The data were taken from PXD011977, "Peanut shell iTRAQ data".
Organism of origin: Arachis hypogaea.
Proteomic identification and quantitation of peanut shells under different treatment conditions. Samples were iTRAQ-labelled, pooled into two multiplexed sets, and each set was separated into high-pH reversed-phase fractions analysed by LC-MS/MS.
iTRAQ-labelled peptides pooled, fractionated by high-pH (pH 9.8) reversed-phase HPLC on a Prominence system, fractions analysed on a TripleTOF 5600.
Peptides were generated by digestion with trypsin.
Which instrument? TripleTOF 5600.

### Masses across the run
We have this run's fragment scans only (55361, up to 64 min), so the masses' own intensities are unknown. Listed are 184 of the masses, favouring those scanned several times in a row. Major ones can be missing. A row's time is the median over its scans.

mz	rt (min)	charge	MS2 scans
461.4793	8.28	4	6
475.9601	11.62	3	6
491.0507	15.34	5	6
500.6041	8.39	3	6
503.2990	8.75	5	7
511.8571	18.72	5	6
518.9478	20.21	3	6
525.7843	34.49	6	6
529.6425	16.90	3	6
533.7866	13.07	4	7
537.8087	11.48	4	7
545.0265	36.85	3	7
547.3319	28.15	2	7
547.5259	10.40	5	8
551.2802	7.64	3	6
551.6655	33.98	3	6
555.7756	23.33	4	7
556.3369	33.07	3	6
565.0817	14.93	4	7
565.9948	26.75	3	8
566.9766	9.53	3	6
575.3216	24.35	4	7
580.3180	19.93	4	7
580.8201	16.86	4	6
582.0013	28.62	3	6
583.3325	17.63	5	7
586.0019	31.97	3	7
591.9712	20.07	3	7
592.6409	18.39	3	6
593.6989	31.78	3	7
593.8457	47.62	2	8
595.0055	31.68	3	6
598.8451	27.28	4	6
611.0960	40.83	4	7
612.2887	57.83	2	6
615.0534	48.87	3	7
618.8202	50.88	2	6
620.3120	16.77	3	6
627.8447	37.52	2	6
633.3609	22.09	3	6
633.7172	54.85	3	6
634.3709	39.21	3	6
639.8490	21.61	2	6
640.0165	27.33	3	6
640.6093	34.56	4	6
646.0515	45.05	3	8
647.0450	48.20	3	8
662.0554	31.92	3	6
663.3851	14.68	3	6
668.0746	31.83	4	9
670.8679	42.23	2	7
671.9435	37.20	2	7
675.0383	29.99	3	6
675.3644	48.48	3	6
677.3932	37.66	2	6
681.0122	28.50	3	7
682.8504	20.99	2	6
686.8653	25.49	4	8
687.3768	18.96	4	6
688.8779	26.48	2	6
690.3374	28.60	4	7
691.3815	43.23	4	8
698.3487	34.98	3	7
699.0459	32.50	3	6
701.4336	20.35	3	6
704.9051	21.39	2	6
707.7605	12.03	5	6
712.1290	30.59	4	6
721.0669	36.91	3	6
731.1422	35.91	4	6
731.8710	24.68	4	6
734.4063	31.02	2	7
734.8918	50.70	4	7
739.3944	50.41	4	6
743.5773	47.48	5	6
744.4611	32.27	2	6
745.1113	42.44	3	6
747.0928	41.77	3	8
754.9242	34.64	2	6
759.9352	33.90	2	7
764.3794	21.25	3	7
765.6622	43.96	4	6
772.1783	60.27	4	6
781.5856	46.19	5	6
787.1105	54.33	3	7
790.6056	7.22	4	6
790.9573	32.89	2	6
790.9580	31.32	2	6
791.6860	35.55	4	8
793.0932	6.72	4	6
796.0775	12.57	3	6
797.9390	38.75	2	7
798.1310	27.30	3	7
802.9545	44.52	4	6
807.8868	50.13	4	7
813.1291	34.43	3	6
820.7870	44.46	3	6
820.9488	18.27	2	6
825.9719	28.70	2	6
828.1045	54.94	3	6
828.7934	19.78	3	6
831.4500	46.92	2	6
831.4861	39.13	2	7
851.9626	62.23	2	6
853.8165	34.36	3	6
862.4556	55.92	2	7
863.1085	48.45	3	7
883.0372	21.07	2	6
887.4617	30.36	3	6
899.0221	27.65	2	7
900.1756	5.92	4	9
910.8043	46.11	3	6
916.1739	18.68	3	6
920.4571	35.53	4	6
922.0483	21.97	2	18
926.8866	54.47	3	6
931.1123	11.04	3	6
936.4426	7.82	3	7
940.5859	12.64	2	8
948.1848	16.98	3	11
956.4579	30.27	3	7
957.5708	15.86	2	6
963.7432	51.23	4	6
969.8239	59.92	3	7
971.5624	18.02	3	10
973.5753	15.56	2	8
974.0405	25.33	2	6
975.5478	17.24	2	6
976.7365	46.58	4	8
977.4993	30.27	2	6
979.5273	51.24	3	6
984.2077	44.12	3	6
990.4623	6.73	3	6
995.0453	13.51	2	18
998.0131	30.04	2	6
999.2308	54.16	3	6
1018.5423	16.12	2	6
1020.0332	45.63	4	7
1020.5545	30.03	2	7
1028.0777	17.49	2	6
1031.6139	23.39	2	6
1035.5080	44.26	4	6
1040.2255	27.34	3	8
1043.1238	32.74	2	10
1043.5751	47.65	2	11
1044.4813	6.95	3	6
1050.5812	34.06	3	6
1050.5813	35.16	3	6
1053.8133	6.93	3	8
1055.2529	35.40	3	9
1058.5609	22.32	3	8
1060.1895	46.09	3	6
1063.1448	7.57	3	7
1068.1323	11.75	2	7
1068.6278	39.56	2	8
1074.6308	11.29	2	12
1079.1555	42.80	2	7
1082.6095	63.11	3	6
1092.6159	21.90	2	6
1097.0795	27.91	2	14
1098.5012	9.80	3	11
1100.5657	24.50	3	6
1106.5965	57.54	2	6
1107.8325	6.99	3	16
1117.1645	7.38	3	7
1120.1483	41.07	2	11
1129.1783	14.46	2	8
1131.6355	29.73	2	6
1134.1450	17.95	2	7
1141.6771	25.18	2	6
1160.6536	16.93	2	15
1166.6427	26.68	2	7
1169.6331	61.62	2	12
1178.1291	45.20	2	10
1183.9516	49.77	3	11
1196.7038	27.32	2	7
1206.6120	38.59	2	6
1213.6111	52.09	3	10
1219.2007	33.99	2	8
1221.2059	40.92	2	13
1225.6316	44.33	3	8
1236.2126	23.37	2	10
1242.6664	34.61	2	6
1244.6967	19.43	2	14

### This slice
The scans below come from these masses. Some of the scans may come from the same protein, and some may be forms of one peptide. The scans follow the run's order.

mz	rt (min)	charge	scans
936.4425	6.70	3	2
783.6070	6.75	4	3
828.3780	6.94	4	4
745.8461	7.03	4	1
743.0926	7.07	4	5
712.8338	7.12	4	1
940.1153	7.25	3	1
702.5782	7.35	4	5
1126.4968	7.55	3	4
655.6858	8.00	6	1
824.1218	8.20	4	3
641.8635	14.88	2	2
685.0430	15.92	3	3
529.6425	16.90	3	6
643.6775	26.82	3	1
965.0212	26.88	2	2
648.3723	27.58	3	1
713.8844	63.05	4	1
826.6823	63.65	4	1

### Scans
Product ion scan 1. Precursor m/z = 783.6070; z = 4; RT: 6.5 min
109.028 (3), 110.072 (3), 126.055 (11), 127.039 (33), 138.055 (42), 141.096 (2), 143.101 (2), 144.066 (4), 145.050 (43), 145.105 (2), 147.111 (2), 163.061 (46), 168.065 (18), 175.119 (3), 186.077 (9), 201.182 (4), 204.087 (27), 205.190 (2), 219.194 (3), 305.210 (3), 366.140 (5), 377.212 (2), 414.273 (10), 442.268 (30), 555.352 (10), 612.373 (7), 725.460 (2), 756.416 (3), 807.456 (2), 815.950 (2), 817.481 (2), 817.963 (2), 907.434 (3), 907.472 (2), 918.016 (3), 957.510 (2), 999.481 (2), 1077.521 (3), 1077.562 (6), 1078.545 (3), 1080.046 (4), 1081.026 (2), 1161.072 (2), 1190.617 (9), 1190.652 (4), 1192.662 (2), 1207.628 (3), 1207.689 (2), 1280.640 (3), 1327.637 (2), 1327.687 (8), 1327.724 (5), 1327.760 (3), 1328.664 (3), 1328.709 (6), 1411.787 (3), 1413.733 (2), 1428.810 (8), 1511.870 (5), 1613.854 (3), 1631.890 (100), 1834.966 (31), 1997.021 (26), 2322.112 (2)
Candidate peptides:
1. [iTRAQ8plex]-HIGINVN[Glycan:HexNAc2Hex8]TTR | 0.90
Fragment matches: y1 +R at 175.119, y3 +TT at 377.212, b1 +[iTRAQ8plex]-H at 442.268, b2 +I at 555.352, b3 +G at 612.373, b4 +I at 725.460, a1 at 414.273, HexNAc fragment oxonium at 138.055, HexNAc fragment oxonium at 144.066, HexNAc-2H2O oxonium at 168.065, HexNAc-H2O oxonium at 186.077, HexNAc oxonium at 204.087, HexHexNAc oxonium at 366.140, Y4²⁺ at 1080.046, Y5²⁺ at 1161.072, Y0 at 1428.810, Y1 at 1631.890, Y2 at 1834.966, Y3 at 1997.021, H immonium at 110.072, cleaved tag at 305.210

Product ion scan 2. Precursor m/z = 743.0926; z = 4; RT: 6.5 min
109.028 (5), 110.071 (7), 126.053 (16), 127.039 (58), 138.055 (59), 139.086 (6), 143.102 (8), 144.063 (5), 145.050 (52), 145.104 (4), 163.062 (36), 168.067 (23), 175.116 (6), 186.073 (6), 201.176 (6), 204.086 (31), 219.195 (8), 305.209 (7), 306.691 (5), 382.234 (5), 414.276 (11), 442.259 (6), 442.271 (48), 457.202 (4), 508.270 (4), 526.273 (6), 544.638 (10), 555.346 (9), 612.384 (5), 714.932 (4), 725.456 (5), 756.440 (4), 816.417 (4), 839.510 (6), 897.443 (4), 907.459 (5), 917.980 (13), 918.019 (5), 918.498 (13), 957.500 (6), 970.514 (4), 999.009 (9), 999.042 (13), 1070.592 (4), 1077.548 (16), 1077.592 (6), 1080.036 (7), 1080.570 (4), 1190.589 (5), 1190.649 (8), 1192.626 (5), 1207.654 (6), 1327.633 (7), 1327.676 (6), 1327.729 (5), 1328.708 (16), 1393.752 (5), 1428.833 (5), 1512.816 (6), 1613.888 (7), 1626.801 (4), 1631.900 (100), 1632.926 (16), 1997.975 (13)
Candidate peptides:
1. [iTRAQ8plex]-HIGINVN[Glycan:HexNAc2Hex7]TTR | 0.90
Fragment matches: y1 +R at 175.116, b1 +[iTRAQ8plex]-H at 442.271, b2 +I at 555.346, b3 +G at 612.384, b3²⁺ at 306.691, b4 +I at 725.456, b5 +N at 839.510, y9-NH3 at 970.514, a1 at 414.276, HexNAc fragment oxonium at 138.055, HexNAc fragment oxonium at 144.063, HexNAc-2H2O oxonium at 168.067, HexNAc-H2O oxonium at 186.073, HexNAc oxonium at 204.086, Y1³⁺ at 544.638, Y2²⁺ at 917.980, Y3²⁺ at 999.009, Y4²⁺ at 1080.036, Y0 at 1428.833, Y1 at 1631.900, H immonium at 110.071, cleaved tag at 305.209

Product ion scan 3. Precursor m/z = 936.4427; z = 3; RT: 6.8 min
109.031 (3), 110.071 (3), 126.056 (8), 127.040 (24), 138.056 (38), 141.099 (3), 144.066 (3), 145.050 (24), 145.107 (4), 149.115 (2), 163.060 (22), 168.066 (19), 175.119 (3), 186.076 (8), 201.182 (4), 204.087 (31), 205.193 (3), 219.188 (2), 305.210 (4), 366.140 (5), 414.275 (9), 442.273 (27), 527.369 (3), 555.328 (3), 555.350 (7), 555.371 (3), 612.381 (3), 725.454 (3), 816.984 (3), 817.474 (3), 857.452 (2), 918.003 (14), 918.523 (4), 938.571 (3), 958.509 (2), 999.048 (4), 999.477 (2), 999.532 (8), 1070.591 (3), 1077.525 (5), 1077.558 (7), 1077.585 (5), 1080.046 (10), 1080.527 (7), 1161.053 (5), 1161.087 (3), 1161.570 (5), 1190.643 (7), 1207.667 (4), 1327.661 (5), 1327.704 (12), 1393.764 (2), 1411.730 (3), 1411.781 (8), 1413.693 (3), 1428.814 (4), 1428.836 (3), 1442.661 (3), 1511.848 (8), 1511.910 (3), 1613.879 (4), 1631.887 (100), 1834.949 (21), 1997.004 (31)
Candidate peptides:
1. [iTRAQ8plex]-HIGINVN[Glycan:HexNAc2Hex6]TTR | 0.90
Fragment matches: y1 +R at 175.119, b1 +[iTRAQ8plex]-H at 442.273, b2 +I at 555.350, b3 +G at 612.381, b4 +I at 725.454, b6 +NV at 938.571, y8-NH3 at 857.452, a1 at 414.275, a2 at 527.369, HexNAc fragment oxonium at 138.056, HexNAc fragment oxonium at 144.066, HexNAc-2H2O oxonium at 168.066, HexNAc-H2O oxonium at 186.076, HexNAc oxonium at 204.087, HexHexNAc oxonium at 366.140, Y2²⁺ at 918.003, Y4²⁺ at 1080.046, Y5²⁺ at 1161.087, Y0 at 1428.814, Y1 at 1631.887, Y2 at 1834.949, Y3 at 1997.004, H immonium at 110.071

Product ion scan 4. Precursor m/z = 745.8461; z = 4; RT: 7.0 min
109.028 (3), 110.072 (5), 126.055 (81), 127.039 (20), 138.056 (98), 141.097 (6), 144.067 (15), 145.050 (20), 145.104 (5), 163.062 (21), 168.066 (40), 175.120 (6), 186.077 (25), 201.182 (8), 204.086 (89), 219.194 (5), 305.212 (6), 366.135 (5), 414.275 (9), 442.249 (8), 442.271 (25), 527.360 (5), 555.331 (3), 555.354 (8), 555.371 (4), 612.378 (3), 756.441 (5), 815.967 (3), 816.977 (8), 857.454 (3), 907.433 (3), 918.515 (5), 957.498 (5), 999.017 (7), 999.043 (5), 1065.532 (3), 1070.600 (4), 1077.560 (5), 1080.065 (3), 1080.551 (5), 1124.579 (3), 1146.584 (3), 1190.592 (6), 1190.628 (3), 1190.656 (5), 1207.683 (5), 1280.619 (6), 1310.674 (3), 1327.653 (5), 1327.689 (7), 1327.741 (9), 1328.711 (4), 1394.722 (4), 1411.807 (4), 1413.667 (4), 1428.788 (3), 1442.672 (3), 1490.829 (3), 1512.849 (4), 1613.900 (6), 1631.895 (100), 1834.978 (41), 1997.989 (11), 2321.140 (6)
Candidate peptides:
1. [iTRAQ8plex]-HIGINVNTTR carrying about 1550 Da of N-glycan of unsettled composition, taking the precursor as the M+2 isotope peak | 0.90
Fragment matches: y1 +R at 175.120, b1 +[iTRAQ8plex]-H at 442.271, b2 +I at 555.354, b3 +G at 612.378, y8-NH3 at 857.454, a1 at 414.275, a2 at 527.360, HexNAc fragment oxonium at 138.056, HexNAc fragment oxonium at 144.067, HexNAc-2H2O oxonium at 168.066, HexNAc-H2O oxonium at 186.077, HexNAc oxonium at 204.086, HexHexNAc oxonium at 366.135, Y3²⁺ at 999.017, Y4²⁺ at 1080.065, Y1 at 1631.895, Y2 at 1834.978, Y5 at 2321.140, H immonium at 110.072, cleaved tag at 305.212

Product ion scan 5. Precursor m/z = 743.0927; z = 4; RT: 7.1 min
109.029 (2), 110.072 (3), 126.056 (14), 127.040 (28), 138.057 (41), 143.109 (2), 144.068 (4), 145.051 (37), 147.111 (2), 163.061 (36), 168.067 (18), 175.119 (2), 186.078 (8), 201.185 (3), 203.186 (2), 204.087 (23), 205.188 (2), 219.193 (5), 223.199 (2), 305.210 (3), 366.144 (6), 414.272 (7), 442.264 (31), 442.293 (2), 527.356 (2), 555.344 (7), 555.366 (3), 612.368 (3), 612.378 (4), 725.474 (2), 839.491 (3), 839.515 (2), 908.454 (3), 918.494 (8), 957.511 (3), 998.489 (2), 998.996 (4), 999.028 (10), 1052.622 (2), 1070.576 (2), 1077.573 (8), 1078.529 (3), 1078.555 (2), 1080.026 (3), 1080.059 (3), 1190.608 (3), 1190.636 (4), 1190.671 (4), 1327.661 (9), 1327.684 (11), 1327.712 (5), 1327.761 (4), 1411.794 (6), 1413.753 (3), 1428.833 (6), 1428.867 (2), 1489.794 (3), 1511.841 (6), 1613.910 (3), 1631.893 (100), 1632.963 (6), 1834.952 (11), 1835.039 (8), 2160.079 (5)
Candidate peptides:
1. [iTRAQ8plex]-HIGINVN[Glycan:HexNAc2Hex7]TTR | 0.90
Fragment matches: y1 +R at 175.119, b1 +[iTRAQ8plex]-H at 442.264, b2 +I at 555.366, b3 +G at 612.378, b4 +I at 725.474, b5 +N at 839.515, b7 +VN at 1052.622, a1 at 414.272, a2 at 527.356, HexNAc fragment oxonium at 138.057, HexNAc fragment oxonium at 144.068, HexNAc-2H2O oxonium at 168.067, HexNAc-H2O oxonium at 186.078, HexNAc oxonium at 204.087, HexHexNAc oxonium at 366.144, Y3²⁺ at 999.028, Y4²⁺ at 1080.059, Y0 at 1428.833, Y1 at 1631.893, Y2 at 1834.952, H immonium at 110.072

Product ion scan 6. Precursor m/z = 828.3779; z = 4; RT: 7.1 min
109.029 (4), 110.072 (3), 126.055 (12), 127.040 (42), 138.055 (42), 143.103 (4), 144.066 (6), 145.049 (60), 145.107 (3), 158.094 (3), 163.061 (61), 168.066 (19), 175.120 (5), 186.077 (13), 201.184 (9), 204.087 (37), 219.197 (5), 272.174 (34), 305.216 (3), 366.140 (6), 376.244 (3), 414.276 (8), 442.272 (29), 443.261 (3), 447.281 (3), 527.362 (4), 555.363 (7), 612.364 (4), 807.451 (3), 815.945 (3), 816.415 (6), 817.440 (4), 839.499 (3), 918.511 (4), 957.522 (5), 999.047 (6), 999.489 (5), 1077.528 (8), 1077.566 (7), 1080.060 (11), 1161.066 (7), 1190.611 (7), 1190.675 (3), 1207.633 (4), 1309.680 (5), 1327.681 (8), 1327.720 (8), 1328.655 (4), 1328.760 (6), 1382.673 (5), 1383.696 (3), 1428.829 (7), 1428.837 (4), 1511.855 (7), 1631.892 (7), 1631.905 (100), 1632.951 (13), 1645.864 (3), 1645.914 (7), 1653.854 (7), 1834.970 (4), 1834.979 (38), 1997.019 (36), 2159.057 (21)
Candidate peptides:
1. [iTRAQ8plex]-HIGINVNTTR carrying about 1882 Da of N-glycan of unsettled composition | 0.90
Fragment matches: y1 +R at 175.120, y7 at 817.440, b1 +[iTRAQ8plex]-H at 442.272, b2 +I at 555.363, b5 +GIN at 839.499, y1-NH3 at 158.094, a1 at 414.276, a2 at 527.362, HexNAc fragment oxonium at 138.055, HexNAc fragment oxonium at 144.066, HexNAc-2H2O oxonium at 168.066, HexNAc-H2O oxonium at 186.077, HexNAc oxonium at 204.087, HexHexNAc oxonium at 366.140, Y4²⁺ at 1080.060, Y5²⁺ at 1161.066, Y0 at 1428.829, Y1 at 1631.905, Y2 at 1834.979, Y3 at 1997.019, Y4 at 2159.057, H immonium at 110.072

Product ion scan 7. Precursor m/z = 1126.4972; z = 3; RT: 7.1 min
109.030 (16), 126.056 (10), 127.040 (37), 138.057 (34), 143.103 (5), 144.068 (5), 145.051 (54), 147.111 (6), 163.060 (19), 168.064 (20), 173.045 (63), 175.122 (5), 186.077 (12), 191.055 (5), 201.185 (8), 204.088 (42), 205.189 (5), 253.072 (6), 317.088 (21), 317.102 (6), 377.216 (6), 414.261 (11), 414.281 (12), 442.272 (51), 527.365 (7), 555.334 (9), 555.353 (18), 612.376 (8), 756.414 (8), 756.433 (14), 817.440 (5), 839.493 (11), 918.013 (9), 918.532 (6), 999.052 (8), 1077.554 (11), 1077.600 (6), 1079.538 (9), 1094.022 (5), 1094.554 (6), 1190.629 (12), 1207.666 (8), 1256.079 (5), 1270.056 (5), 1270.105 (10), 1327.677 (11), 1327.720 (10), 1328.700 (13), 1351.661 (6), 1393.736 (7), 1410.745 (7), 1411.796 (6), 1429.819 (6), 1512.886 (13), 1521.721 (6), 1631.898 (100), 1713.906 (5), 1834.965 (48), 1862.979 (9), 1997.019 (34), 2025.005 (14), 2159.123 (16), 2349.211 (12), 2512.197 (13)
Candidate peptides:
1. [iTRAQ8plex]-HIGINVNTTR with an N-glycan of about 1947 Da, composition not settled, taking the precursor as the M+2 isotope peak | 0.90
Fragment matches: y1 +R at 175.122, y3 +TT at 377.216, y7 at 817.440, b1 +[iTRAQ8plex]-H at 442.272, b2 +I at 555.353, b3 +G at 612.376, b5 +IN at 839.493, a1 at 414.281, a2 at 527.365, HexNAc fragment oxonium at 138.057, HexNAc fragment oxonium at 144.068, HexNAc-2H2O oxonium at 168.064, HexNAc-H2O oxonium at 186.077, HexNAc oxonium at 204.088, Y1 at 1631.898, Y2 at 1834.965, Y3 at 1997.019, Y4 at 2159.123

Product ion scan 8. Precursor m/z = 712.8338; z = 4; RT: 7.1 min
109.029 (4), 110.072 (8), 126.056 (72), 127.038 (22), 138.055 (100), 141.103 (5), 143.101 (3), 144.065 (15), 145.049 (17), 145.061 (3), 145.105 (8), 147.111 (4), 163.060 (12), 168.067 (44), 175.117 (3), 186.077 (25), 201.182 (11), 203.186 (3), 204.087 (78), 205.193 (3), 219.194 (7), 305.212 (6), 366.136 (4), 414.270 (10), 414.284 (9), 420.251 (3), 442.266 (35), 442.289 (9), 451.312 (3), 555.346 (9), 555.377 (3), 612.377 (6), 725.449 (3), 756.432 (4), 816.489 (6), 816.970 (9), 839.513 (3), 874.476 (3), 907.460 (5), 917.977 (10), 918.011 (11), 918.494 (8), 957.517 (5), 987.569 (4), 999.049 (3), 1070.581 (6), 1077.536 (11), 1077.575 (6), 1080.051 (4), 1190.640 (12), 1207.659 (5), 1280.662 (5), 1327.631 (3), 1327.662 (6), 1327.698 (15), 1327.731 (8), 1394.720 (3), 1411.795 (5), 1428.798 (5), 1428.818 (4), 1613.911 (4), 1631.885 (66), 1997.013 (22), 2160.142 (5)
Candidate peptides:
1. [iTRAQ8plex]-HIGINVN[Glycan:HexNAc3Hex5]TTR | 0.90
Fragment matches: y1 +R at 175.117, y8 at 874.476, y9 +I at 987.569, b1 +[iTRAQ8plex]-H at 442.266, b2 +I at 555.346, b3 +G at 612.377, b4 +I at 725.449, b5 +N at 839.513, b5²⁺ at 420.251, a1 at 414.270, HexNAc fragment oxonium at 138.055, HexNAc fragment oxonium at 144.065, HexNAc-2H2O oxonium at 168.067, HexNAc-H2O oxonium at 186.077, HexNAc oxonium at 204.087, HexHexNAc oxonium at 366.136, Y2²⁺ at 917.977, Y4²⁺ at 1080.051, Y0 at 1428.818, Y1 at 1631.885, Y3 at 1997.013, H immonium at 110.072, cleaved tag at 305.212

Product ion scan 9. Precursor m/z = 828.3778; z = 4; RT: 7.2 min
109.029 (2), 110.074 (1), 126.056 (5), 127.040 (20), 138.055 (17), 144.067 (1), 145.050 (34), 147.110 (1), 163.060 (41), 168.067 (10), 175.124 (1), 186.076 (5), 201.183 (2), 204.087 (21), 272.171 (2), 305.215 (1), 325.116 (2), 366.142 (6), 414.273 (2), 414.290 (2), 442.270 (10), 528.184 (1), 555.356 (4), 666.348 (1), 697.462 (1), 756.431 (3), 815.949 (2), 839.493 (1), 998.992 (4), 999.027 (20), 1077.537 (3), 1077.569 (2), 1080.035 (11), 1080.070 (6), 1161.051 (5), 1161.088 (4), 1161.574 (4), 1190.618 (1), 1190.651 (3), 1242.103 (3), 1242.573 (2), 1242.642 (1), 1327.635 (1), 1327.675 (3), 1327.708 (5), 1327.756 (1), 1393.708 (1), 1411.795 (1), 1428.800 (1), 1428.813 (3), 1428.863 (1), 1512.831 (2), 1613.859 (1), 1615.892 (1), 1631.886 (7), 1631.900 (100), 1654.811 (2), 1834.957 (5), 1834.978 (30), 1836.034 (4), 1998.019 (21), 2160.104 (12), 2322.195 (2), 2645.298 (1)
Candidate peptides:
1. [iTRAQ8plex]-HIGINVNTTR plus an N-glycan near 1882 Da; its composition is open | 0.90
Fragment matches: b1 +[iTRAQ8plex]-H at 442.270, b2 +I at 555.356, b5 +GIN at 839.493, a1 at 414.273, HexNAc fragment oxonium at 138.055, HexNAc fragment oxonium at 144.067, HexNAc-2H2O oxonium at 168.067, HexNAc-H2O oxonium at 186.076, HexNAc oxonium at 204.087, HexHexNAc oxonium at 366.142, Hex2HexNAc oxonium at 528.184, Y3³⁺ at 666.348, Y3²⁺ at 999.027, Y4²⁺ at 1080.035, Y5²⁺ at 1161.088, Y0 at 1428.813, Y1 at 1631.900, Y2 at 1834.978, H immonium at 110.074, cleaved tag at 305.215

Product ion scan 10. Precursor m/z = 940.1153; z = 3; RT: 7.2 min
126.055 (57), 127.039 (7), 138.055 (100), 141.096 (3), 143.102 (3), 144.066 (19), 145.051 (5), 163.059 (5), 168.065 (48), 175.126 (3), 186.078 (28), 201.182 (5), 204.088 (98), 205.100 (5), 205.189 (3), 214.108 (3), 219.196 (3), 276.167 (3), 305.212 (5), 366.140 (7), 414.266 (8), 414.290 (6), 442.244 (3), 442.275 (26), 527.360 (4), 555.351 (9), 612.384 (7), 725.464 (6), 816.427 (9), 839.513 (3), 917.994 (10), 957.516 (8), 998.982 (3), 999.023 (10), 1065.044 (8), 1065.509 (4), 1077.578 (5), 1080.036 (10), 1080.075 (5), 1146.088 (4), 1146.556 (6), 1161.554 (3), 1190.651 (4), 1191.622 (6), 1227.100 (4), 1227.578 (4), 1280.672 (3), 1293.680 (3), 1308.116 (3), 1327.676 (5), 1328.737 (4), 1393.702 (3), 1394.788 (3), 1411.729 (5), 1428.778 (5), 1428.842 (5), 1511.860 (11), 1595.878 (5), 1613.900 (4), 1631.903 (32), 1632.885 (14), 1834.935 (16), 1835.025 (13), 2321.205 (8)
Candidate peptides:
1. [iTRAQ8plex]-HIGINVNTTR plus an N-glycan near 1388 Da; its composition is open, taking the precursor as the M+2 isotope peak | 0.90
Fragment matches: y2 +TR at 276.167, b1 +[iTRAQ8plex]-H at 442.275, b2 +I at 555.351, b3 +G at 612.384, b4 +I at 725.464, b5 +N at 839.513, a2 at 527.360, HexNAc fragment oxonium at 138.055, HexNAc fragment oxonium at 144.066, HexNAc-2H2O oxonium at 168.065, HexNAc-H2O oxonium at 186.078, HexNAc oxonium at 204.088, HexHexNAc oxonium at 366.140, Y2²⁺ at 917.994, Y3²⁺ at 999.023, Y4²⁺ at 1080.036, Y0 at 1428.842, Y1 at 1631.903, cleaved tag at 305.212

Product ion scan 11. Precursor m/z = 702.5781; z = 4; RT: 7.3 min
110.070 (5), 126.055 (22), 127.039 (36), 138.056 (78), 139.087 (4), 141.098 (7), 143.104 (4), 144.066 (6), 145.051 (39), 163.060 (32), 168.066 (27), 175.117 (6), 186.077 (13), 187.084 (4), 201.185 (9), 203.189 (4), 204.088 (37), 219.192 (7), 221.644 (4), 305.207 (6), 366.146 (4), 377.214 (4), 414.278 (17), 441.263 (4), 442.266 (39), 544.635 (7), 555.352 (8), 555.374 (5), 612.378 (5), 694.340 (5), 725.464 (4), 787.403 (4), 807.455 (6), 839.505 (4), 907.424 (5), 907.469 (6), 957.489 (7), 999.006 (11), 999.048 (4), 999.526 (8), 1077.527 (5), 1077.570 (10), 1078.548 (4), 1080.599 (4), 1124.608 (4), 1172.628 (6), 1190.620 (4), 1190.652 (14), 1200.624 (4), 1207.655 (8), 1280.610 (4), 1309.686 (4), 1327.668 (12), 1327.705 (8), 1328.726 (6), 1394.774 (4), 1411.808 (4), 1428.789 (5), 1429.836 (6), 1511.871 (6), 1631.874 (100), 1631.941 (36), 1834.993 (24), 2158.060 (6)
Candidate peptides:
1. [iTRAQ8plex]-HIGINVN[Glycan:HexNAc2Hex6]TTR | 0.90
Fragment matches: y1 +R at 175.117, y3 +TT at 377.214, b1 +[iTRAQ8plex]-H at 442.266, b1²⁺ at 221.644, b2 +I at 555.352, b3 +G at 612.378, b4 +I at 725.464, b5 +N at 839.505, a1 at 414.278, HexNAc fragment oxonium at 138.056, HexNAc fragment oxonium at 144.066, HexNAc-2H2O oxonium at 168.066, HexNAc-H2O oxonium at 186.077, HexNAc oxonium at 204.088, HexHexNAc oxonium at 366.146, Y1³⁺ at 544.635, Y3²⁺ at 999.006, Y1 at 1631.874, Y2 at 1834.993, H immonium at 110.070

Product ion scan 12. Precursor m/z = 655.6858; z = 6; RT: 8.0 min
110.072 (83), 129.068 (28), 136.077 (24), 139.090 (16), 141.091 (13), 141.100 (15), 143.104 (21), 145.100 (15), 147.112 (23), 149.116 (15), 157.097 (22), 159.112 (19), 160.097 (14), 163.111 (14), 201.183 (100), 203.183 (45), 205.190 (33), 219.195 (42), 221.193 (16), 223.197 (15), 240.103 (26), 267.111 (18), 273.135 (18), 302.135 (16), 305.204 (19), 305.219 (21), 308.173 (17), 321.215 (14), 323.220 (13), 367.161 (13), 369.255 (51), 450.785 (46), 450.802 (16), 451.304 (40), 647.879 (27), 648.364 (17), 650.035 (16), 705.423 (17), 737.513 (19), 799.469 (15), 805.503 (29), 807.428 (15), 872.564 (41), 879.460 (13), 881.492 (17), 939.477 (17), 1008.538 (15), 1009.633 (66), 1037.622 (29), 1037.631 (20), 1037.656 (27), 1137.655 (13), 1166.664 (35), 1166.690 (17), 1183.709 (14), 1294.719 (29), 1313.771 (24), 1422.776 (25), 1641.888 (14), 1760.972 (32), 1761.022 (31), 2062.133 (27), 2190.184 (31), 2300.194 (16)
Candidate peptides:
1. [iTRAQ8plex]-K[iTRAQ8plex]YHEQQSTEQDSVFGSRPSPARPVSAK[iTRAQ8plex] | 0.90
Fragment matches: y5 at 805.503, y10 at 1313.771, y14 at 1761.022, y17 +DSV at 2062.133, y18 +Q at 2190.184, y20³⁺ +TE at 807.428, b1 +[iTRAQ8plex]-K[iTRAQ8plex] at 737.513, b1²⁺ at 369.255, b2²⁺ +Y at 450.785, b3 +H at 1037.631, b4 +E at 1166.690, b5 +Q at 1294.719, b5²⁺ at 647.879, b6 +Q at 1422.776, a2 at 872.564, a3 at 1009.633, internal DSV at 302.135, H immonium at 110.072, Y immonium at 136.077

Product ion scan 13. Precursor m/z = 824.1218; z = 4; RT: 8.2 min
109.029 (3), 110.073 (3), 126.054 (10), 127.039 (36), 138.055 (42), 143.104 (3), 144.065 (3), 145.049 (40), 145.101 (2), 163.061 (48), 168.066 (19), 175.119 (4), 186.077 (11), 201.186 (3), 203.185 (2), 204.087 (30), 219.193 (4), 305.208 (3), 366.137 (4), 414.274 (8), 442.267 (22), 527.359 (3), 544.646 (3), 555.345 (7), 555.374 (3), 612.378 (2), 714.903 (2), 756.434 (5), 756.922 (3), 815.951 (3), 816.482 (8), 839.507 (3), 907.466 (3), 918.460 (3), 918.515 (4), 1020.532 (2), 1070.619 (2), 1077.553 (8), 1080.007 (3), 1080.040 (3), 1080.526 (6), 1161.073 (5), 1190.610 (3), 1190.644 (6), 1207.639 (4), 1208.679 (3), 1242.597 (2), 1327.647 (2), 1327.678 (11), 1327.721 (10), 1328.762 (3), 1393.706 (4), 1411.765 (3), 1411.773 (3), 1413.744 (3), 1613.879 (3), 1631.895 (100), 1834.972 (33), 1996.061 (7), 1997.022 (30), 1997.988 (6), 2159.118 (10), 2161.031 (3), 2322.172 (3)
Candidate peptides:
1. [iTRAQ8plex]-HIGINVN[Glycan:HexNAc2Hex9]TTR | 0.90
Fragment matches: y1 +R at 175.119, b1 +[iTRAQ8plex]-H at 442.267, b2 +I at 555.345, b3 +G at 612.378, b5 +IN at 839.507, a1 at 414.274, a2 at 527.359, HexNAc fragment oxonium at 138.055, HexNAc fragment oxonium at 144.065, HexNAc-2H2O oxonium at 168.066, HexNAc-H2O oxonium at 186.077, HexNAc oxonium at 204.087, HexHexNAc oxonium at 366.137, Y1³⁺ at 544.646, Y0²⁺ at 714.903, Y4²⁺ at 1080.040, Y5²⁺ at 1161.073, Y1 at 1631.895, Y2 at 1834.972, Y3 at 1997.022, Y4 at 2159.118, H immonium at 110.073

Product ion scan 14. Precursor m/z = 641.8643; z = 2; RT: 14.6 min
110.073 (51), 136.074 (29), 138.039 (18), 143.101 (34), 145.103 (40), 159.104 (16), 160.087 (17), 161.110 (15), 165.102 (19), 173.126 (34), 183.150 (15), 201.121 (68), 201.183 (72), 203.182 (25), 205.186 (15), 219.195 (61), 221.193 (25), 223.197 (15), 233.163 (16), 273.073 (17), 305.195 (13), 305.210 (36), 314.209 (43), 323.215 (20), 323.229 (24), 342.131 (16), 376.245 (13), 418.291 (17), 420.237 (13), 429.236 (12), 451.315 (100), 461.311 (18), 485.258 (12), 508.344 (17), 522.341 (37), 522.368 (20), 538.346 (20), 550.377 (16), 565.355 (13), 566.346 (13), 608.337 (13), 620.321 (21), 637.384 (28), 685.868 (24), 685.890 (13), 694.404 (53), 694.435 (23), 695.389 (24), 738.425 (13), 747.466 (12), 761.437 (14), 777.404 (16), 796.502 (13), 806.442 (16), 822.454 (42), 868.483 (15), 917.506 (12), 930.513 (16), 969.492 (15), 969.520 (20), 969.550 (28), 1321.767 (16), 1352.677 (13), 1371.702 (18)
Candidate peptides:
1. SLIFQGDAK[iTRAQ8plex] | 0.99
Fragment matches: y1 +K[iTRAQ8plex] at 451.315, y2 +A at 522.341, y3 +D at 637.384, y4 +G at 694.404, y5 +Q at 822.454, y6 +F at 969.520, y6²⁺ at 485.258, b2 +SL at 201.121, b3 +I at 314.209, a2 at 173.126, cleaved tag at 305.210

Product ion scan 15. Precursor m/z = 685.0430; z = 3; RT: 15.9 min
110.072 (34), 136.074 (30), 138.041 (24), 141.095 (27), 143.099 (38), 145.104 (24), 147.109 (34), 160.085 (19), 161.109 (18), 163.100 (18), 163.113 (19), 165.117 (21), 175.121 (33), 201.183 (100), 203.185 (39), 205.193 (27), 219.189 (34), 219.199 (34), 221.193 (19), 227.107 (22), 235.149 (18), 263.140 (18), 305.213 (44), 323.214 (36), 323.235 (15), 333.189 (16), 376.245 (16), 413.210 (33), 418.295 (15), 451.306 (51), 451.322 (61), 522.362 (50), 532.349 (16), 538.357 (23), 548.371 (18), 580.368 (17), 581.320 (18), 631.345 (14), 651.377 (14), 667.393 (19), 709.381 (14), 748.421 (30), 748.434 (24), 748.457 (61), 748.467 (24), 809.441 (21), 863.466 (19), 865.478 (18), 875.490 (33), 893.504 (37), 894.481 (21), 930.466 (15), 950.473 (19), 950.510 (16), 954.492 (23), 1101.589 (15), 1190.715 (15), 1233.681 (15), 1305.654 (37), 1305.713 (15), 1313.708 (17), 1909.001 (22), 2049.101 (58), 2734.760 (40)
Candidate peptides:
1. YVIRPYTPISDPEAK[iTRAQ8plex] | 0.99
Fragment matches: y1 +K[iTRAQ8plex] at 451.322, y2 +A at 522.362, y4 +PE at 748.457, y5 +D at 863.466, y6 +S at 950.510, y9²⁺ +TPI at 631.345, b2 +YV at 263.140, b7 at 893.504, b11 at 1305.713, b7-H2O at 875.490, a2 at 235.149, Y immonium at 136.074, cleaved tag at 305.213

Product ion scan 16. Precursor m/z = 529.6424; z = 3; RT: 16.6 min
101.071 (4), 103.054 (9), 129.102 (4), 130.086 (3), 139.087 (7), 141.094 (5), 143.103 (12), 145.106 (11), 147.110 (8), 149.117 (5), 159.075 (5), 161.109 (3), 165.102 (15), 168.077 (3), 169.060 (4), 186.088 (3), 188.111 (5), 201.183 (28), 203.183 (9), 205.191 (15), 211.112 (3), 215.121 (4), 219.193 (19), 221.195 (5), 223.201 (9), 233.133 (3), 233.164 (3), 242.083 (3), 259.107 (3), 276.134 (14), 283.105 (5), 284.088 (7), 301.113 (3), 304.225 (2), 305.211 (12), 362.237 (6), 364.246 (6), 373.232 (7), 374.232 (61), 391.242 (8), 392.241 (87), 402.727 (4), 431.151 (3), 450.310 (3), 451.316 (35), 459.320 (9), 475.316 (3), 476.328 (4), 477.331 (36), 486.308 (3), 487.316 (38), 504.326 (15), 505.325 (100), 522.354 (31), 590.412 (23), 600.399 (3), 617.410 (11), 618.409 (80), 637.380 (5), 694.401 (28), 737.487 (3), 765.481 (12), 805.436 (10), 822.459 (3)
Relative to scan 14, this peptide measures about 304.19 Da heavier. Recurring here: that scan's y1, y2, y3, y4 and y5. Moved by the same mass: that scan's b2 to 505.325, b3 to 618.409.
Candidate peptides:
1. [iTRAQ8plex]-SLIFQGDAK[iTRAQ8plex] | 0.99
Fragment matches: y1 +K[iTRAQ8plex] at 451.316, y2 +A at 522.354, y3 +D at 637.380, y4 +G at 694.401, y5 +Q at 822.459, b1 +[iTRAQ8plex]-S at 392.241, b2 +L at 505.325, b3 +I at 618.409, b4 +F at 765.481, y5-NH3 at 805.436, y5-H2O²⁺ at 402.727, b2-H2O at 487.316, b3-H2O at 600.399, a1 at 364.246, a2 at 477.331, a3 at 590.412, a4 at 737.487, internal QG at 186.088, internal FQ at 276.134, internal QGD at 301.113, Q immonium at 101.071, cleaved tag at 305.211

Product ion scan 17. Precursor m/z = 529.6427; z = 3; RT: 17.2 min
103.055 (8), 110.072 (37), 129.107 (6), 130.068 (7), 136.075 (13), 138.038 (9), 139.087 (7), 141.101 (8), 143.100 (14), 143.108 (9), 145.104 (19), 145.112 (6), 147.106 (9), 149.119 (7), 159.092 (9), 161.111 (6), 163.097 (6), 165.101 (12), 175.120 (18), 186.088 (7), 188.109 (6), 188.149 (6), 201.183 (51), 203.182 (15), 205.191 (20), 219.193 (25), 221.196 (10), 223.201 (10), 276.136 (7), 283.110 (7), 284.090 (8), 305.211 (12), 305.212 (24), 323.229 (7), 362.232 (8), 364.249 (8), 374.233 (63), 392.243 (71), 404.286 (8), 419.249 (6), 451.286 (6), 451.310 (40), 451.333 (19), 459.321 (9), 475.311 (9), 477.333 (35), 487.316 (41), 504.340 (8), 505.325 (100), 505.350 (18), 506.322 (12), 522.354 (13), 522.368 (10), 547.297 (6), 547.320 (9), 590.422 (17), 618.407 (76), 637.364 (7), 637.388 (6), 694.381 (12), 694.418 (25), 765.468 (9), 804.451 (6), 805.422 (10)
Same precursor as scan 16. The peaks in common include that scan's b1, b2, b3, b4, y1, y2 and y3.
Candidate peptides:
1. [iTRAQ8plex]-SLIFQGDAK[iTRAQ8plex] | 0.99
Fragment matches: y1 +K[iTRAQ8plex] at 451.310, y2 +A at 522.354, y3 +D at 637.388, b1 +[iTRAQ8plex]-S at 392.243, b2 +L at 505.325, b3 +I at 618.407, b4 +F at 765.468, y2-H2O at 504.340, y5-H2O at 804.451, y5-NH3 at 805.422, b2-H2O at 487.316, a1 at 364.249, a2 at 477.333, a3 at 590.422, cleaved tag at 305.211

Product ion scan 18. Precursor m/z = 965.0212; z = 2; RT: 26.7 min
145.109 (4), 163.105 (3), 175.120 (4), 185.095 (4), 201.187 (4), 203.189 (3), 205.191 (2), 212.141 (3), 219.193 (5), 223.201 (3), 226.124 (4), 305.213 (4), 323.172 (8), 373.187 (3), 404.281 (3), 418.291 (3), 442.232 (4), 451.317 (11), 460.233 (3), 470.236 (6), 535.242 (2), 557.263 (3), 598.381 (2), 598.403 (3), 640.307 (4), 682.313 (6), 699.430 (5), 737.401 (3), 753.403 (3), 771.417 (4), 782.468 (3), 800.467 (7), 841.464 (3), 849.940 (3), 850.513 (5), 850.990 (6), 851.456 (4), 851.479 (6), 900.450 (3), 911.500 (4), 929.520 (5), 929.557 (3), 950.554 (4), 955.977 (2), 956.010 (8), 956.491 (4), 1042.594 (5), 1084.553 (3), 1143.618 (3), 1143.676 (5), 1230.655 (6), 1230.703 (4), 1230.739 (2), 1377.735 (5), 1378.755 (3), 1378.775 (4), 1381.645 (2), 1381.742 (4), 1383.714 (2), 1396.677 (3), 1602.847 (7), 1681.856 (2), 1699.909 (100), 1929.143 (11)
Candidate peptides:
1. QTPPQFSTIETTFK[iTRAQ8plex] | 0.99
Fragment matches: y1 +K[iTRAQ8plex] at 451.317, y2 +F at 598.381, y3 +T at 699.430, y4 +T at 800.467, y5 +E at 929.520, y6 +I at 1042.594, y7 +T at 1143.676, y8 +S at 1230.703, y9 +F at 1377.735, y10²⁺ +Q at 753.403, y11 +P at 1602.847, y12 +P at 1699.909, y4-H2O at 782.468, y5-H2O at 911.500, y12-H2O²⁺ at 841.464, b5-NH3 at 535.242, b6-NH3 at 682.313, parent-H2O²⁺ at 956.010, parent-NH3²⁺ at 956.491, internal PPQ at 323.172, internal PQF at 373.187, internal PPQF at 470.236, internal PPQFS at 557.263, cleaved tag at 305.213

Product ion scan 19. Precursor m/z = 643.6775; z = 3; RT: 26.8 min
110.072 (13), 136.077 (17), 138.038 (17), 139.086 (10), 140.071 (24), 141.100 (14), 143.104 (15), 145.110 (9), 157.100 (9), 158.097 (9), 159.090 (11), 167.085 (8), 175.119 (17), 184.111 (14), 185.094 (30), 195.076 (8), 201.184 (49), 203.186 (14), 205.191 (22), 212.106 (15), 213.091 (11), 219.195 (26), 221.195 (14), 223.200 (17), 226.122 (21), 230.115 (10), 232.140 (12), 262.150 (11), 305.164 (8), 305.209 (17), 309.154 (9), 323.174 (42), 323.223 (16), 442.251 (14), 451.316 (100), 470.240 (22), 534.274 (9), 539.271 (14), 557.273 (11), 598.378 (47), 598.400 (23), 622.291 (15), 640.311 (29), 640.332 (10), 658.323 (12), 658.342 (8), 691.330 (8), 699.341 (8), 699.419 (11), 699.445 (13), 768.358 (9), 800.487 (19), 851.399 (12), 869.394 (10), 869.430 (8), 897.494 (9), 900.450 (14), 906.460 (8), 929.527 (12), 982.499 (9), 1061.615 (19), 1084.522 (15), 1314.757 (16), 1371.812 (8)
The same neutral mass as scan 18, in a different charge state and at about the same time. The peaks in common include that scan's y1, y2, y3 and y5.
Candidate peptides:
1. QTPPQFSTIETTFK[iTRAQ8plex] | 0.99
Fragment matches: y1 +K[iTRAQ8plex] at 451.316, y2 +F at 598.378, y3 +T at 699.445, y4 +T at 800.487, y5 +E at 929.527, b2 +QT at 230.115, b6 at 699.341, b2-H2O at 212.106, b2-NH3 at 213.091, b3-H2O at 309.154, b5-H2O at 534.274, b7-H2O at 768.358, b8-H2O at 869.430, b9-H2O at 982.499, internal PPQ at 323.174, internal PPQF at 470.240, internal PPQFS at 557.273, internal PPQFST at 658.323

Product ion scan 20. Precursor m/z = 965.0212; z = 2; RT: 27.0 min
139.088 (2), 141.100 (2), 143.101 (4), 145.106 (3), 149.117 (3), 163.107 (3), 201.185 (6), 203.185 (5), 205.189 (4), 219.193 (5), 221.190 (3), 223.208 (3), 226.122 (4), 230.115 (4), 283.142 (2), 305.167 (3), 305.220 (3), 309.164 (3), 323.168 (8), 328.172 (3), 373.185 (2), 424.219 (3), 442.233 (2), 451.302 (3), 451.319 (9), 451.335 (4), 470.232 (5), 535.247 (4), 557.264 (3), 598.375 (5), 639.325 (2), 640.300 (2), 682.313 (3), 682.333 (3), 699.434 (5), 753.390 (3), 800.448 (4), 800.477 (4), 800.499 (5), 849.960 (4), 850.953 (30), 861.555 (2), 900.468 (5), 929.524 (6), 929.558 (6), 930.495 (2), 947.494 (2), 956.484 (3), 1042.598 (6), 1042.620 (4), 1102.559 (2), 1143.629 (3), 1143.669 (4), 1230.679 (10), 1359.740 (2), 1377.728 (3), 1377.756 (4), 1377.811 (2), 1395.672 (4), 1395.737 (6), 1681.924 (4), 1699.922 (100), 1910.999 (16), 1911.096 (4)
Same precursor as scan 18 and at about the same time. Shared peaks include that scan's y3, y4, y5, y6, y7, y8, y9 and y12.
Candidate peptides:
1. QTPPQFSTIETTFK[iTRAQ8plex] | 0.99
Fragment matches: y1 +K[iTRAQ8plex] at 451.319, y2 +F at 598.375, y3 +T at 699.434, y4 +T at 800.477, y5 +E at 929.524, y6 +I at 1042.598, y7 +T at 1143.669, y8 +S at 1230.679, y9 +F at 1377.756, y12 +PPQ at 1699.922, b2 +QT at 230.115, b4 +PP at 424.219, y9-H2O at 1359.740, y12-H2O at 1681.924, b5-NH3 at 535.247, b6-NH3 at 682.313, internal PPQ at 323.168, internal PQF at 373.185

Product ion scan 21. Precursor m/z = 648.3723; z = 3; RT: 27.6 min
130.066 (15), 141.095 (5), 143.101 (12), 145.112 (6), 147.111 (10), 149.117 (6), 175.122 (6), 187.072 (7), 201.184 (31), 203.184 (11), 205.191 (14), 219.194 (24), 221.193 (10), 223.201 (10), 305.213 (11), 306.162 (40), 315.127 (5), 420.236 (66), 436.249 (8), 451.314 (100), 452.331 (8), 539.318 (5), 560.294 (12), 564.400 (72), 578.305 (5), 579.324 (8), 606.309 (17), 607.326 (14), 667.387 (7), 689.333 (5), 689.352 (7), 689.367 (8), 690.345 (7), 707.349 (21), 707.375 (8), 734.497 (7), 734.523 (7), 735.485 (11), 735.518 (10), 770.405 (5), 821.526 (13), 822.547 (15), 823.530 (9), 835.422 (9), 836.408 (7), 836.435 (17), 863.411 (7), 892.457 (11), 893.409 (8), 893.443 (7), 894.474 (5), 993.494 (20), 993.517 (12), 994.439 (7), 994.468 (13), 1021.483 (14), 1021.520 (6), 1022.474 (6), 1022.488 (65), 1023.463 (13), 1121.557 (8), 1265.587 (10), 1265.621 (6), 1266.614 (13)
Candidate peptides:
1. [iTRAQ8plex]-DWTQGEVSGLLK[iTRAQ8plex] via the M+2 peak | 0.80
2. [iTRAQ8plex]-DWTQ[Deamidated]GEVSGLLK[iTRAQ8plex] via the M+1 peak | 0.20
Fragment matches under the best match: y1 +K[iTRAQ8plex] at 451.314, y2 +L at 564.400, y4 +GL at 734.497, y5 +S at 821.526, b1 +[iTRAQ8plex]-D at 420.236, b2 +W at 606.309, b3 +T at 707.375, b4 +Q at 835.422, b5 +G at 892.457, b6 +E at 1021.483, b3-H2O at 689.352, a6 at 993.494, internal QGE at 315.127, cleaved tag at 305.213, b6 iso1 at 1022.488

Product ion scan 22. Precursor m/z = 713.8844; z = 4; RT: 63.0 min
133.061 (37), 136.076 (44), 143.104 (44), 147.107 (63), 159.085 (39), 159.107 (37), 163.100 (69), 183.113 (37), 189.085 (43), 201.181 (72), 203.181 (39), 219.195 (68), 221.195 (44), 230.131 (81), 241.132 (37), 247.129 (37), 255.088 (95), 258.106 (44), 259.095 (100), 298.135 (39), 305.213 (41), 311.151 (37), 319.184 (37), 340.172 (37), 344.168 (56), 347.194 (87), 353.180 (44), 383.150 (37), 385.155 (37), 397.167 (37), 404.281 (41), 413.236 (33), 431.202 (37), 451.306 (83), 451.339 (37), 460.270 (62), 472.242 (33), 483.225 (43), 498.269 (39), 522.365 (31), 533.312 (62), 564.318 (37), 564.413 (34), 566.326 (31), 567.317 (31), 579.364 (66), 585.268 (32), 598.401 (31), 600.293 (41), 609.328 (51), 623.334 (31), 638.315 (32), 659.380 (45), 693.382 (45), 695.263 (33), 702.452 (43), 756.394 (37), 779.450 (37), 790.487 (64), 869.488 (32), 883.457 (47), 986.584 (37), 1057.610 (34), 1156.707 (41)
Candidate peptides: no reliable match

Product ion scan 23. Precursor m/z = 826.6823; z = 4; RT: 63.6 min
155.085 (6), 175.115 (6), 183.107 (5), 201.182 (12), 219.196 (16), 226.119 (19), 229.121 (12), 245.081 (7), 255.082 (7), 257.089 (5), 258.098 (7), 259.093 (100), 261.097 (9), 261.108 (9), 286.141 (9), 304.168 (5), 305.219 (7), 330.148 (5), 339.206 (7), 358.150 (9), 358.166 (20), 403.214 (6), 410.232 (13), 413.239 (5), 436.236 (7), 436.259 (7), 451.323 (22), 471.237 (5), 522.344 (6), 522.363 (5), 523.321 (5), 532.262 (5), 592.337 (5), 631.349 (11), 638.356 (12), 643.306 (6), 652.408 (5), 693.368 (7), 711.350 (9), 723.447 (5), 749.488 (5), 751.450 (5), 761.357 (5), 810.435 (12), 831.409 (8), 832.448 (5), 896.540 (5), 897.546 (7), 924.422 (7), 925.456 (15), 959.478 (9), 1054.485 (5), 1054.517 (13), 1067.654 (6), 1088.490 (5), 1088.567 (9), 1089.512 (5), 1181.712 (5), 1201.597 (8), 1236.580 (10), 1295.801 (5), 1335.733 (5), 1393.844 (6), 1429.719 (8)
Candidate peptides:
1. [iTRAQ8plex]-MSASVDEVNVPGSLALDLIEQAEVEVER | 0.60
2. [iTRAQ8plex]-MSHWERTTSARAMAIVYEQHYK[iTRAQ8plex] | 0.15
Fragment matches under the best match: y5 at 631.349, y7 +AE at 831.409, y8 +Q at 959.478, y10 +IE at 1201.597, y12 +DL at 1429.719, b1 +[iTRAQ8plex]-M at 436.259, y8-H2O²⁺ at 471.237

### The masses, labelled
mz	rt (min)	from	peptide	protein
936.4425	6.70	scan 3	[iTRAQ8plex]-HIGINVN[Glycan:HexNAc2Hex6]TTR	Agglutinin (A0A444XSM6)
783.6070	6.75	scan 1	[iTRAQ8plex]-HIGINVN[Glycan:HexNAc2Hex8]TTR	Agglutinin (A0A444XSM6)
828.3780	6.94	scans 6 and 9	[iTRAQ8plex]-HIGINVNTTR, glycosylated (about 1882 Da of glycan, composition uncertain)	Agglutinin (A0A444XSM6)
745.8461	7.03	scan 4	[iTRAQ8plex]-HIGINVNTTR with an N-glycan of about 1550 Da, composition not settled, taking the precursor as the M+2 isotope peak	Agglutinin (A0A444XSM6)
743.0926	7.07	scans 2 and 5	[iTRAQ8plex]-HIGINVN[Glycan:HexNAc2Hex7]TTR	Agglutinin (A0A444XSM6)
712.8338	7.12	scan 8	[iTRAQ8plex]-HIGINVN[Glycan:HexNAc3Hex5]TTR	Agglutinin (A0A444XSM6)
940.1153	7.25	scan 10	[iTRAQ8plex]-HIGINVNTTR plus an N-glycan near 1388 Da; its composition is open, taking the precursor as the M+2 isotope peak	Agglutinin (A0A444XSM6)
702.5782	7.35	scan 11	[iTRAQ8plex]-HIGINVN[Glycan:HexNAc2Hex6]TTR	Agglutinin (A0A444XSM6)
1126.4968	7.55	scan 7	[iTRAQ8plex]-HIGINVNTTR, glycosylated (about 1947 Da of glycan, composition uncertain), taking the precursor as the M+2 isotope peak	Agglutinin (A0A444XSM6)
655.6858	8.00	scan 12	[iTRAQ8plex]-K[iTRAQ8plex]YHEQQSTEQDSVFGSRPSPARPVSAK[iTRAQ8plex]	65-kDa microtubule-associated protein (A0A444YF82)
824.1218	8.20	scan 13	[iTRAQ8plex]-HIGINVN[Glycan:HexNAc2Hex9]TTR	Agglutinin (A0A444XSM6)
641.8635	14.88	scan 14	SLIFQGDAK[iTRAQ8plex]	Agglutinin (A0A444XSM6)
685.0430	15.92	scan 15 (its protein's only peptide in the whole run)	YVIRPYTPISDPEAK[iTRAQ8plex]	NADH-cytochrome b5 reductase (A0A444WXE2) (rests on one peptide)
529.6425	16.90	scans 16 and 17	[iTRAQ8plex]-SLIFQGDAK[iTRAQ8plex]	Agglutinin (A0A444XSM6)
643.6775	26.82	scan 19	QTPPQFSTIETTFK[iTRAQ8plex]	Agglutinin (A0A444XSM6)
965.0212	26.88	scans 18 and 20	QTPPQFSTIETTFK[iTRAQ8plex]	Agglutinin (A0A444XSM6)
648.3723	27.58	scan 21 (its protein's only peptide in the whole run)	[iTRAQ8plex]-DWTQGEVSGLLK[iTRAQ8plex] via the M+2 peak (uncertain)	NADH-cytochrome b5 reductase (A0A444WXE2) (rests on one peptide)
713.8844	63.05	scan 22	unassigned	-
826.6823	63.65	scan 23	[iTRAQ8plex]-MSASVDEVNVPGSLALDLIEQAEVEVER (uncertain)	65-kDa microtubule-associated protein (A0A444YF82), if the peptide is right

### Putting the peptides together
- Scans 1, 2, 3, 4, 5, 6, 7, 8, 9, 10, 11, 13, 14, 16, 17, 18, 19 and 20: 3 peptides of Agglutinin (Ahy_B09g099017, A0A444XSM6). These scans cover residues 44-52, 91-104 and 182-191 of its 302 residues.
- Scans 15 and 21: 2 peptides of NADH-cytochrome b5 reductase (Ahy_B10g100658, A0A444WXE2). These scans cover residues 137-151 and 312-323 of its 335 residues.